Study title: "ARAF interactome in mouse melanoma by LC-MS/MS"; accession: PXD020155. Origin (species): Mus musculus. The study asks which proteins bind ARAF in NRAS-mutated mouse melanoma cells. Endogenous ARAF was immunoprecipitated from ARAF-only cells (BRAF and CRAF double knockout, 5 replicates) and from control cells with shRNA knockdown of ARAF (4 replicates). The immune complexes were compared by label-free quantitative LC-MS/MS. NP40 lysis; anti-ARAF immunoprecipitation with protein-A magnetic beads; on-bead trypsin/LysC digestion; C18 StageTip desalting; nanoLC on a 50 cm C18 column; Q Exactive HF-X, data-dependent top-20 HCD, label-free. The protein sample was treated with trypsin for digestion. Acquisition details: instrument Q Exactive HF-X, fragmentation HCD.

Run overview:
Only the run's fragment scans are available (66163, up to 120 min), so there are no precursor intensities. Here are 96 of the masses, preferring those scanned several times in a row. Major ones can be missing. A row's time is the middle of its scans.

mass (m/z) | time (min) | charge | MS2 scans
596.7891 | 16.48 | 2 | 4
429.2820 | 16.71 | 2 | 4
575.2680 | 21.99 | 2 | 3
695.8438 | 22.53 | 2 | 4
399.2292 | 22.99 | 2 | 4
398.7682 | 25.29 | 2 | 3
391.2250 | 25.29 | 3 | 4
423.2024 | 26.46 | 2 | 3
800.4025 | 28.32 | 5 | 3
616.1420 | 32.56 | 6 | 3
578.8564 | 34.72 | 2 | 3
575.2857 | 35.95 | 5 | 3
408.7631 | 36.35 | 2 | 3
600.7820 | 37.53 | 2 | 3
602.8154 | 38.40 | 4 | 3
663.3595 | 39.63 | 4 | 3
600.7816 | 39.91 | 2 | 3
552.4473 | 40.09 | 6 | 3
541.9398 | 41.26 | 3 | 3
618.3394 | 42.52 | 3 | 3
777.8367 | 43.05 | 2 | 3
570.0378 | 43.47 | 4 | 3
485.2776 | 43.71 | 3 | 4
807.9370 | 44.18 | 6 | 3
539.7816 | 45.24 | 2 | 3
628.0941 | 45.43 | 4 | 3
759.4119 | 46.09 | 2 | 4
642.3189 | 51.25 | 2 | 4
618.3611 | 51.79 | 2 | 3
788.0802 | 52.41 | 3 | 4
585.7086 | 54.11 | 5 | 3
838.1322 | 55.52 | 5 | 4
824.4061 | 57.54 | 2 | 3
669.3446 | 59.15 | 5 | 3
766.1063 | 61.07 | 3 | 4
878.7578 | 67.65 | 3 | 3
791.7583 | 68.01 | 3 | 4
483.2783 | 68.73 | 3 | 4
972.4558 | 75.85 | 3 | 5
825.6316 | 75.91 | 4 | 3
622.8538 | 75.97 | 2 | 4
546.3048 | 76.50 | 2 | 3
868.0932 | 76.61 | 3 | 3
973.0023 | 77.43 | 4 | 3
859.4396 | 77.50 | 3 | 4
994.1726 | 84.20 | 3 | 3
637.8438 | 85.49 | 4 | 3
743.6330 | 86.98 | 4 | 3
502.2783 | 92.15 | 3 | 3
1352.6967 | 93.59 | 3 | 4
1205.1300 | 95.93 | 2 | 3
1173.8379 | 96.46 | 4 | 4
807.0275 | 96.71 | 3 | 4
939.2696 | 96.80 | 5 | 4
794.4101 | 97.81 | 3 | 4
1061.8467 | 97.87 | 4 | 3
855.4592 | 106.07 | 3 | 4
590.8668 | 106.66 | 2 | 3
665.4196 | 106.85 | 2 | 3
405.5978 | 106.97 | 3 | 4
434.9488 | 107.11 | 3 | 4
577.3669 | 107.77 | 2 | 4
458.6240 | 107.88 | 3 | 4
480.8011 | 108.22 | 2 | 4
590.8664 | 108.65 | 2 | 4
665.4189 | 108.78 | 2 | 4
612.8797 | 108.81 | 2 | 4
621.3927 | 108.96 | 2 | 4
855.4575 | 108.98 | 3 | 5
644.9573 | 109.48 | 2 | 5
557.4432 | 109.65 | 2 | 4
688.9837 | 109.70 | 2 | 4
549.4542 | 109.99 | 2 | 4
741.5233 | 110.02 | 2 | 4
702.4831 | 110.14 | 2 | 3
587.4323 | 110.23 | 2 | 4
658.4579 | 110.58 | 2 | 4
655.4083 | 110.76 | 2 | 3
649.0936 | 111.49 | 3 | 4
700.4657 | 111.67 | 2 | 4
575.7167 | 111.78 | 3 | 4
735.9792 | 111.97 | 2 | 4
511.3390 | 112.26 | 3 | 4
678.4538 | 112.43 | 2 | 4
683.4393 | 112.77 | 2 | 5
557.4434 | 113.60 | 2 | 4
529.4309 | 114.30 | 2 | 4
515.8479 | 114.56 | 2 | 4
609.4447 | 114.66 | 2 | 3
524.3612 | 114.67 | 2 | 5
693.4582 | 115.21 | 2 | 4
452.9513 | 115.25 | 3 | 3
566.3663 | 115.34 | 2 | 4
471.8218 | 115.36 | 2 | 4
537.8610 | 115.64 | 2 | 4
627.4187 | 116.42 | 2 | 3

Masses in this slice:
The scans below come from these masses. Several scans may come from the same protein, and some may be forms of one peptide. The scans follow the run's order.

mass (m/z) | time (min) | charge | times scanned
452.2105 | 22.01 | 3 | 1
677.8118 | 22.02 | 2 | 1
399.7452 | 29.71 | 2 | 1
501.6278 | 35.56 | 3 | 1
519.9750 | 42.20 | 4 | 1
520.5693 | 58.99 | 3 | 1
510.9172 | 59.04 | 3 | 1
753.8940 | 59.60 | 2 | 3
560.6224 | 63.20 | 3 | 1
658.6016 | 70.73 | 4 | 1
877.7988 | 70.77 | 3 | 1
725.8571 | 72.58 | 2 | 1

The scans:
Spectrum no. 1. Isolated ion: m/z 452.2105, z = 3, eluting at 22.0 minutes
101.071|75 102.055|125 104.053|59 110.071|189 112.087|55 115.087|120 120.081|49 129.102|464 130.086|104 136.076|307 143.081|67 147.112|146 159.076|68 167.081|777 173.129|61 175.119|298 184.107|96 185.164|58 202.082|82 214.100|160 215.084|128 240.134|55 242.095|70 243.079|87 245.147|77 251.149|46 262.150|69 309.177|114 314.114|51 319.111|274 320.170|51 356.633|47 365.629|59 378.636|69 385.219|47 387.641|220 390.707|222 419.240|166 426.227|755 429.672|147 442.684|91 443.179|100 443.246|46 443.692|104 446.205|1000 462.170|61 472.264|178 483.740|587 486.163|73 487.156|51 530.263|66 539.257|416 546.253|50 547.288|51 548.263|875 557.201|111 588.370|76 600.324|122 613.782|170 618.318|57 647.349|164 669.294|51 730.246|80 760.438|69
What each peak is: {"y1": 175.12, "y4++": 245.15, "y5++": 309.18, "y6++": 390.71, "y7++": 426.23, "y8++": 483.74, "y9++": 548.26, "y10++": 613.78, "y4-NH3": 472.26, "y5-NH3": 600.32, "y9-H2O++": 539.26, "b2-H2O": 242.10, "b2-NH3": 243.08, "b4-H2O": 486.16, "b5-H2O": 557.20, "a1": 101.07, "prec-H2O+++": 446.21, "internal GT": 159.08, "imm. E": 102.06, "imm. M": 104.05, "imm. R-NH3": 112.09, "imm. Y": 136.08}
Peptide candidates:
1) QMEDAYQGTRR	very strong, 99%
Source protein: NKAP domain containing 1 (Nkapd1, E9PUQ3)

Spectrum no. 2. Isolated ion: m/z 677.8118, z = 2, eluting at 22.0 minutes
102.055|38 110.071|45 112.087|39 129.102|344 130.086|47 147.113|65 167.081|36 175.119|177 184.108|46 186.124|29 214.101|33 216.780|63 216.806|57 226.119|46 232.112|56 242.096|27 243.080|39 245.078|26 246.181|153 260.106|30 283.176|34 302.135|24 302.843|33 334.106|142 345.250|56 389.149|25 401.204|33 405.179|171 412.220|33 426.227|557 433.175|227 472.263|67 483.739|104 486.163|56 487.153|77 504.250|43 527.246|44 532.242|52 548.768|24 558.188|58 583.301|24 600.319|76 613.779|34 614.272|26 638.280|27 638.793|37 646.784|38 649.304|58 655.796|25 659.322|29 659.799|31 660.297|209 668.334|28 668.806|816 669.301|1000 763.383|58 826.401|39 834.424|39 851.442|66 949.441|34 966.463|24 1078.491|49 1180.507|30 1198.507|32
Same neutral mass as scan 1, at another charge and at about the same time. The peaks in common include scan 1's y1, y7++, y8++ and y10++.
What each peak is: {"y1": 175.12, "y7": 851.44, "y7++": 426.23, "y8": 966.46, "y8++": 483.74, "y10++": 613.78, "b2": 260.11, "b3": 389.15, "b10": 1180.51, "y4-NH3": 472.26, "y5-NH3": 600.32, "y6-NH3": 763.38, "y7-NH3": 834.42, "y8-NH3": 949.44, "y9-NH3": 1078.49, "b2-H2O": 242.10, "b2-NH3": 243.08, "b4-H2O": 486.16, "b4-NH3": 487.15, "b5-NH3": 558.19, "a2": 232.11, "prec-H2O++": 668.81, "prec-NH3++": 669.30, "internal ED": 245.08, "imm. E": 102.06, "imm. R-NH3": 112.09}
Peptide candidates:
1) QMEDAYQGTRR	very strong, 99%
Source protein: NKAP domain containing 1 (Nkapd1, E9PUQ3)

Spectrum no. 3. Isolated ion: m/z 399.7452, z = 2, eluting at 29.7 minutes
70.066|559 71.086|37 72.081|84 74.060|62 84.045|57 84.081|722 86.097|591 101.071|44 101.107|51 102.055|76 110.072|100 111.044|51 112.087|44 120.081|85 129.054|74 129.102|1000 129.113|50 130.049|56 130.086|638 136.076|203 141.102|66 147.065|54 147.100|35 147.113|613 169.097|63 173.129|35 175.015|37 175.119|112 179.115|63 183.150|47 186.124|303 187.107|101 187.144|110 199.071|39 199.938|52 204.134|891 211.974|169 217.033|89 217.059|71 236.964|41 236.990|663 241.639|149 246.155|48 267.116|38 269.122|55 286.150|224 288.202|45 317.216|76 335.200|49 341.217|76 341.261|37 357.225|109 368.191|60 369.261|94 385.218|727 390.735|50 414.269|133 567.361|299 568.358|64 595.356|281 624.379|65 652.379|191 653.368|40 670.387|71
What each peak is: {"y1": 147.11, "y2": 204.13, "y3": 317.22, "y4": 414.27, "b1": 130.05, "b2": 286.15, "b3": 385.22, "b4++": 241.64, "b5": 595.36, "b6": 652.38, "y1-H2O": 129.10, "y1-NH3": 130.09, "y2-H2O": 186.12, "y2-NH3": 187.11, "b2-NH3": 269.12, "b3-NH3": 368.19, "a1": 102.06, "a3": 357.23, "a5": 567.36, "a6": 624.38, "prec-H2O++": 390.74, "imm. P": 70.07, "imm. V": 72.08, "imm. K-NH3": 84.08, "imm. L/I": 86.10, "imm. K": 101.11, "imm. R-NH3": 112.09, "imm. R": 129.11}
Peptide candidates:
1) (ac)-SRVPLGK	very strong, 99%
Source protein: NKAP domain containing 1 (Nkapd1, E9PUQ3)

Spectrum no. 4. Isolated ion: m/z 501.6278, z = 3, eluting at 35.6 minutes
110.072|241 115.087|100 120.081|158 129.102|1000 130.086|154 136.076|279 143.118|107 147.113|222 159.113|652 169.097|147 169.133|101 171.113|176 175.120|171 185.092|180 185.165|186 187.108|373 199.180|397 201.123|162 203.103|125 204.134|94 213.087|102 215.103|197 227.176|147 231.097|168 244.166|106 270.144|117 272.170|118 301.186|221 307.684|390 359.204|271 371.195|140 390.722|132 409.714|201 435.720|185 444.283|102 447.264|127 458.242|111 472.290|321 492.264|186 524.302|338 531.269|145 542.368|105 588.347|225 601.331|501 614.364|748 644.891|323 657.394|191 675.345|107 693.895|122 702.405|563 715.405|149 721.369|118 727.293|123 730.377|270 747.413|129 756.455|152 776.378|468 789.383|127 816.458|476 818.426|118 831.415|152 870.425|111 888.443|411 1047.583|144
What each peak is: {"y1": 147.11, "y2": 244.17, "y3": 301.19, "y5": 542.37, "y6": 657.39, "y7": 756.46, "y8++": 447.26, "y10++": 524.30, "y11++": 588.35, "y12++": 644.89, "y13++": 702.41, "b2": 215.10, "b7": 747.41, "y1-H2O": 129.10, "y1-NH3": 130.09, "y13-NH3++": 693.90, "a2": 187.11, "imm. H": 110.07}
Peptide candidates:
1) VDLKGPHVDLKGPK	very strong, 99%
Source protein: AHNAK nucleoprotein 2 (Ahnak2, A0A7N9VR94)

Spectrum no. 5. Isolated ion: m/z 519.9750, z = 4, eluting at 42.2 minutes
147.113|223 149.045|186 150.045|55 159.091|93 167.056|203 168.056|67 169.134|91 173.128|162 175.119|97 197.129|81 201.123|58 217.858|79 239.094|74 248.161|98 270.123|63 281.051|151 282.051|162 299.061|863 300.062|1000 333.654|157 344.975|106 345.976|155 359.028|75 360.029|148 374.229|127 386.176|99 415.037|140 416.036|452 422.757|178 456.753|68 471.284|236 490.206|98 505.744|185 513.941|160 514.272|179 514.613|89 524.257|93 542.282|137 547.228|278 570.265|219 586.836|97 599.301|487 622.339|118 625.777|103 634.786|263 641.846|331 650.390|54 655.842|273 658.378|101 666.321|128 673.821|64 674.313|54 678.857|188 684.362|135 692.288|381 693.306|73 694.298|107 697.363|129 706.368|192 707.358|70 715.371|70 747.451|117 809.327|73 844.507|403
What each peak is: {"y1": 175.12, "y3": 524.26, "y7++": 505.74, "y8++": 570.27, "y9++": 634.79, "b4": 490.21, "b5": 547.23, "b6": 694.30, "b7": 809.33, "y9-H2O++": 625.78, "imm. W": 159.09}
Peptide candidates:
1) MRSDGFDEESQRDYWR	very strong, 99%
Source protein: NKAP domain containing 1 (Nkapd1, E9PUQ3)

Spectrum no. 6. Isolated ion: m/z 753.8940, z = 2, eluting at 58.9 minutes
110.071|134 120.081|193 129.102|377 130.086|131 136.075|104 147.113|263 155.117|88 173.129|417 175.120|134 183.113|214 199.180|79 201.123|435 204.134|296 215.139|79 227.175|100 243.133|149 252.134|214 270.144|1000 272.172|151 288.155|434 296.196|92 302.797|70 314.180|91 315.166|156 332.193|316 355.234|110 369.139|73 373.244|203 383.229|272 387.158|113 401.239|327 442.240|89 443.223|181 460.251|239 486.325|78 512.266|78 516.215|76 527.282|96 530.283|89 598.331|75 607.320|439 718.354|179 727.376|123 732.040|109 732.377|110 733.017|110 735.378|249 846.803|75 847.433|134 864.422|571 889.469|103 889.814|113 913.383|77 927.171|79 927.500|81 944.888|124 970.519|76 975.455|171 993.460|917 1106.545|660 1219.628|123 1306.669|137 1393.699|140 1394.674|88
What each peak is: {"y1": 147.11, "y2": 204.13, "y3": 332.19, "y4": 460.25, "y5": 607.32, "y6": 735.38, "y7": 864.42, "y8": 993.46, "y9": 1106.55, "y10": 1219.63, "y11": 1306.67, "y12": 1393.70, "b2": 201.12, "b3": 288.16, "b4": 401.24, "y1-H2O": 129.10, "y1-NH3": 130.09, "y3-H2O": 314.18, "y3-NH3": 315.17, "y4-H2O": 442.24, "y4-NH3": 443.22, "y6-NH3": 718.35, "y8-H2O": 975.46, "b2-H2O": 183.11, "b3-H2O": 270.14, "b4-H2O": 383.23, "a2": 173.13, "a4": 373.24, "internal LL-CO": 199.18, "internal LE-CO": 215.14, "internal LL": 227.18, "internal LE": 243.13, "imm. F": 120.08}
Peptide candidates:
1) ISSLLEEQFQQGK	very strong, 99%
Source protein: Small ribosomal subunit protein eS8 (Rps8, P62242)

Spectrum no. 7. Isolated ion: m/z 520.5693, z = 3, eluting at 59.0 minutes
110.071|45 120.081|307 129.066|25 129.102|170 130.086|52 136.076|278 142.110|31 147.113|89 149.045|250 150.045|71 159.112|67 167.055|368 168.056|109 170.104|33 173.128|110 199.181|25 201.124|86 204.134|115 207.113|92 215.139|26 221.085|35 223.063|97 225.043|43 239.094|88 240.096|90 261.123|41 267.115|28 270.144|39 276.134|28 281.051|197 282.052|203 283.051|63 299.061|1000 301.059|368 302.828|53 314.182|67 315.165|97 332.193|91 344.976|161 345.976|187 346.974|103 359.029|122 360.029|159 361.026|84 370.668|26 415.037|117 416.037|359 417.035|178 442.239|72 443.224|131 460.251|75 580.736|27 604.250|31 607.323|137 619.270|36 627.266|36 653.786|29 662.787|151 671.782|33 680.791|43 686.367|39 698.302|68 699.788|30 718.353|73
Relative to scan 6, this peptide measures about 52.91 Da heavier. The peaks in common include scan 6's b2, y1, y2, y3, y4 and y5.
What each peak is: {"y1": 147.11, "y2": 204.13, "y3": 332.19, "y4": 460.25, "y5": 607.32, "b2": 201.12, "y1-H2O": 129.10, "y1-NH3": 130.09, "y3-H2O": 314.18, "y3-NH3": 315.17, "y4-H2O": 442.24, "y4-NH3": 443.22, "y6-NH3": 718.35, "y11-NH3++": 671.78, "b3-H2O": 270.14, "a2": 173.13, "imm. F": 120.08}
Peptide candidates:
1) ISSLLEEQFQQGK plus an iron(III) ion in place of three protons (+52.911 Da), site not determined	strong, 90%
Source protein: Small ribosomal subunit protein eS8 (Rps8, P62242)

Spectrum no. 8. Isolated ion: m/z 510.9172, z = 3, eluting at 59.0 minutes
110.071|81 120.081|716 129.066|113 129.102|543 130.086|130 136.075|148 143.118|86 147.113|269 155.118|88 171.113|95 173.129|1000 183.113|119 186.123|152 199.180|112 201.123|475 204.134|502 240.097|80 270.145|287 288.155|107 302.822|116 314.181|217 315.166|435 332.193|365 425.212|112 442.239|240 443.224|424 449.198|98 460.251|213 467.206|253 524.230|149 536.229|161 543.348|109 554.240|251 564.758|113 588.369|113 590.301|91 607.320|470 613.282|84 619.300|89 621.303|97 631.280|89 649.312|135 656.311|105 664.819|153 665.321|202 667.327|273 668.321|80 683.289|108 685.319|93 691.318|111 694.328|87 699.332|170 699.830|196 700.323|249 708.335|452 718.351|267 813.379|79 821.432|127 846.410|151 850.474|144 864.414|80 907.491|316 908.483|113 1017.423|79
Against scan 6, this peptide measures about 23.96 Da heavier. The peaks in common include that scan's b2, b3, y1, y2, y3, y4, y5 and y7. Moved by the same mass: that scan's y8 to 1017.42.
What each peak is: {"y1": 147.11, "y2": 204.13, "y3": 332.19, "y4": 460.25, "y5": 607.32, "y7": 864.41, "y8": 1017.42, "b2": 201.12, "b3": 288.16, "b6": 667.33, "y1-H2O": 129.10, "y1-NH3": 130.09, "y2-H2O": 186.12, "y3-H2O": 314.18, "y3-NH3": 315.17, "y4-H2O": 442.24, "y4-NH3": 443.22, "y6-NH3": 718.35, "y7-H2O": 846.41, "y12-H2O++": 700.32, "b2-H2O": 183.11, "b3-H2O": 270.15, "b6-H2O": 649.31, "a2": 173.13, "internal SLLE(al)": 467.21, "imm. F": 120.08}
Peptide candidates:
1) ISSLLEEQFQQGK with an aluminium ion in place of three protons (+23.958 Da) (unlocalised)	strong, 90%
Source protein: Small ribosomal subunit protein eS8 (Rps8, P62242)

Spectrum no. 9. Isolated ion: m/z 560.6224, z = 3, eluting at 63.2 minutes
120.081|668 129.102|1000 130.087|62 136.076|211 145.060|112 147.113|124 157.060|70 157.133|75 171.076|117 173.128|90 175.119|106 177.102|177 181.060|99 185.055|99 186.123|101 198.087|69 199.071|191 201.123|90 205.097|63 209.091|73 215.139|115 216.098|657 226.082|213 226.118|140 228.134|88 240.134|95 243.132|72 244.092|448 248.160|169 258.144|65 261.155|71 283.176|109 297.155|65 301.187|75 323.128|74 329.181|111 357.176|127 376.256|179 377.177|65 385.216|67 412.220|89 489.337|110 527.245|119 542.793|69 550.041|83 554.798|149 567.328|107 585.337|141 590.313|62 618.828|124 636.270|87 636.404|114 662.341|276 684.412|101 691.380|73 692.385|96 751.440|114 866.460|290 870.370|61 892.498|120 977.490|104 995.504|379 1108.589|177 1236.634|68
What each peak is: {"y1": 147.11, "y2": 248.16, "y3": 376.26, "y4": 489.34, "y5": 636.40, "y6": 751.44, "y7": 866.46, "y8": 995.50, "y9": 1108.59, "y9++": 554.80, "y10++": 590.31, "y11": 1236.63, "y11++": 618.83, "y12++": 662.34, "b2": 244.09, "b3": 357.18, "y1-H2O": 129.10, "y1-NH3": 130.09, "y8-H2O": 977.49, "b2-H2O": 226.08, "a2": 216.10, "a3": 329.18, "internal SG": 145.06, "internal IS-CO": 173.13, "internal IS": 201.12, "internal EI-CO": 215.14, "internal ISG-H2O": 240.13, "internal EI": 243.13, "internal ISG": 258.14, "imm. F": 120.08}
Peptide candidates:
1) NEISGALEDDFLKTK	very strong, 99%
Source protein: NKAP domain containing 1 (Nkapd1, E9PUQ3)

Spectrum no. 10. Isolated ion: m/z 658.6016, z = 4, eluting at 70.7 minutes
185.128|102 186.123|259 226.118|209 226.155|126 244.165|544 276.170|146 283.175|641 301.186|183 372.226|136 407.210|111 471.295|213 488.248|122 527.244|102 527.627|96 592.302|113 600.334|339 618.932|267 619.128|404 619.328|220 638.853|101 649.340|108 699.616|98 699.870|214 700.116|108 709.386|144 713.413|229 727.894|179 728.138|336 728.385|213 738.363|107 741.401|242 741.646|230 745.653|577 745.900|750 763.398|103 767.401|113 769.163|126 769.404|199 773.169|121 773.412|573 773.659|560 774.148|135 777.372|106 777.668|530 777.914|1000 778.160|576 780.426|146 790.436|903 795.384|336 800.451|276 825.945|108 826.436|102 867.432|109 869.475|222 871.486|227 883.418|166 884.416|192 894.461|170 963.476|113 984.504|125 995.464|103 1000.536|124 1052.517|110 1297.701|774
What each peak is: {"y2": 244.17, "y4": 372.23, "y5": 471.30, "y6": 600.33, "y7": 713.41, "y8": 800.45, "y9": 871.49, "y10": 1000.54, "y13": 1297.70, "y16++": 790.44, "y17++": 825.95, "y18++": 869.48, "b2": 276.17, "b3": 407.21, "b6": 738.36, "b7": 795.38, "b8": 894.46, "b10": 1052.52, "y2-H2O": 226.16, "b7-H2O": 777.37, "b9-H2O": 963.48, "internal APG": 226.12, "internal PGK": 283.18, "internal PSFGV": 488.25}
Peptide candidates:
1) FKMPSFGVSAPGKPSLEASLEVGAPK	very strong, 99%
Source protein: AHNAK nucleoprotein 2 (Ahnak2, A0A7N9VR94)

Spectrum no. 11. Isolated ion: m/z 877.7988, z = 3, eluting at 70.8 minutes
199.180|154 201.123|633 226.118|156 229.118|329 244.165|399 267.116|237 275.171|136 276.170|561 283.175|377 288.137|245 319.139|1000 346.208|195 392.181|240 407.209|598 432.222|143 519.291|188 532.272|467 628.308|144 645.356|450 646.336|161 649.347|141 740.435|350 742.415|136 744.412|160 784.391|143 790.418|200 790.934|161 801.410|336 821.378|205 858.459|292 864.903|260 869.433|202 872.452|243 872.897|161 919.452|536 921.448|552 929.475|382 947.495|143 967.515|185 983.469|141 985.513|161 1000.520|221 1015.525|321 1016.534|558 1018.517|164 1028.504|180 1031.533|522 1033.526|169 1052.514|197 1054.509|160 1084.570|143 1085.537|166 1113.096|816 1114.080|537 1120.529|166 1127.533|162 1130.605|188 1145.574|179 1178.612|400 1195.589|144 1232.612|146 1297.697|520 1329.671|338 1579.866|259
The same neutral mass as scan 10, in a different charge state and at about the same time. Shared peaks include that scan's b2, b3, b10, y2, y10 and y13.
What each peak is: {"y2": 244.17, "y10": 1000.52, "y13": 1297.70, "y13++": 649.35, "y16": 1579.87, "y23++": 1113.10, "y24++": 1178.61, "b2": 276.17, "b3": 407.21, "b10": 1052.51, "b20++": 1016.53, "b22++": 1130.61, "b17-NH3++": 872.45, "internal APG": 226.12, "internal PGK": 283.18}
Peptide candidates:
1) FKMPSFGVSAPGKPSLEASLEVGAPK	strong, 90%
Source protein: AHNAK nucleoprotein 2 (Ahnak2, A0A7N9VR94)

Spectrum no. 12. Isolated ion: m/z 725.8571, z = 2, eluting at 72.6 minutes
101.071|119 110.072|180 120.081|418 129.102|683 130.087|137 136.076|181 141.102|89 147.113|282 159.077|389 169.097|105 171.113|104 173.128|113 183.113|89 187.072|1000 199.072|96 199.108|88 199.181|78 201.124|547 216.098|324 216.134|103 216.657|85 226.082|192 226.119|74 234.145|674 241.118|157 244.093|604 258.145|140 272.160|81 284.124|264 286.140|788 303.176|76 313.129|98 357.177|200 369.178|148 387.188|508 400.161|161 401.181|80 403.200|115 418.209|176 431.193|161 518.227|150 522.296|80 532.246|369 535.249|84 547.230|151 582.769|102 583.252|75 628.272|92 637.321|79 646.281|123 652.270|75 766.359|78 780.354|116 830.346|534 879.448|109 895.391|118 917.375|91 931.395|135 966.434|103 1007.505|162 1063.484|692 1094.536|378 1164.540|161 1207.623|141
Against scan 9, the neutral mass is about 229.15 Da lighter. The peaks in common include that scan's b2, b3 and y1. Shifted by that mass: scan 9's y6 to 522.30 (y4 here), y7 to 637.32 (y5 here), y8 to 766.36 (y6 here), y9 to 879.45 (y7 here), y11 to 1007.51 (y9 here).
What each peak is: {"y1": 147.11, "y4": 522.30, "y5": 637.32, "y6": 766.36, "y7": 879.45, "y9": 1007.51, "y10": 1094.54, "y11": 1207.62, "b2": 244.09, "b3": 357.18, "y1-H2O": 129.10, "y1-NH3": 130.09, "b2-H2O": 226.08, "a2": 216.10, "internal ISG": 258.15, "internal EISG": 387.19, "imm. F": 120.08}
Peptide candidates:
1) NEISGALEDDFLK	very strong, 99%
Source protein: NKAP domain containing 1 (Nkapd1, E9PUQ3)

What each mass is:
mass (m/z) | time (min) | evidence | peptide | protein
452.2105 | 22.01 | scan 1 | QMEDAYQGTRR | Nkapd1
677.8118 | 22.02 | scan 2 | QMEDAYQGTRR | Nkapd1
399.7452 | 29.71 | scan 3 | (ac)-SRVPLGK | Nkapd1
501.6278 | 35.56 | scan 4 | VDLKGPHVDLKGPK | Ahnak2
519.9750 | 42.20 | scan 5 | MRSDGFDEESQRDYWR | Nkapd1
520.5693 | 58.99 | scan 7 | ISSLLEEQFQQGK and an iron(III) ion in place of three protons (+52.911 Da), position not fixed by the fragments | Rps8
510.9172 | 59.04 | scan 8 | ISSLLEEQFQQGK + an aluminium ion in place of three protons (+23.958 Da) (site open) | Rps8
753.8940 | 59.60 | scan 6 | ISSLLEEQFQQGK | Rps8
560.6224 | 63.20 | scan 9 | NEISGALEDDFLKTK | Nkapd1
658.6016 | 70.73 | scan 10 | FKMPSFGVSAPGKPSLEASLEVGAPK | Ahnak2
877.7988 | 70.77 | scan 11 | FKMPSFGVSAPGKPSLEASLEVGAPK | Ahnak2
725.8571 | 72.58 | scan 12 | NEISGALEDDFLK | Nkapd1

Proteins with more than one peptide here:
- Scans 1, 2, 3, 5, 9 and 12: 5 peptides of NKAP domain containing 1 (Nkapd1, E9PUQ3). These scans cover residues 2-8, 39-49, 59-74 and 77-91 of its 292 residues.
- Scans 4, 10 and 11: 2 peptides of AHNAK nucleoprotein 2 (Ahnak2, A0A7N9VR94). These scans cover residues 499-524 and 603-616 of its 3501 residues.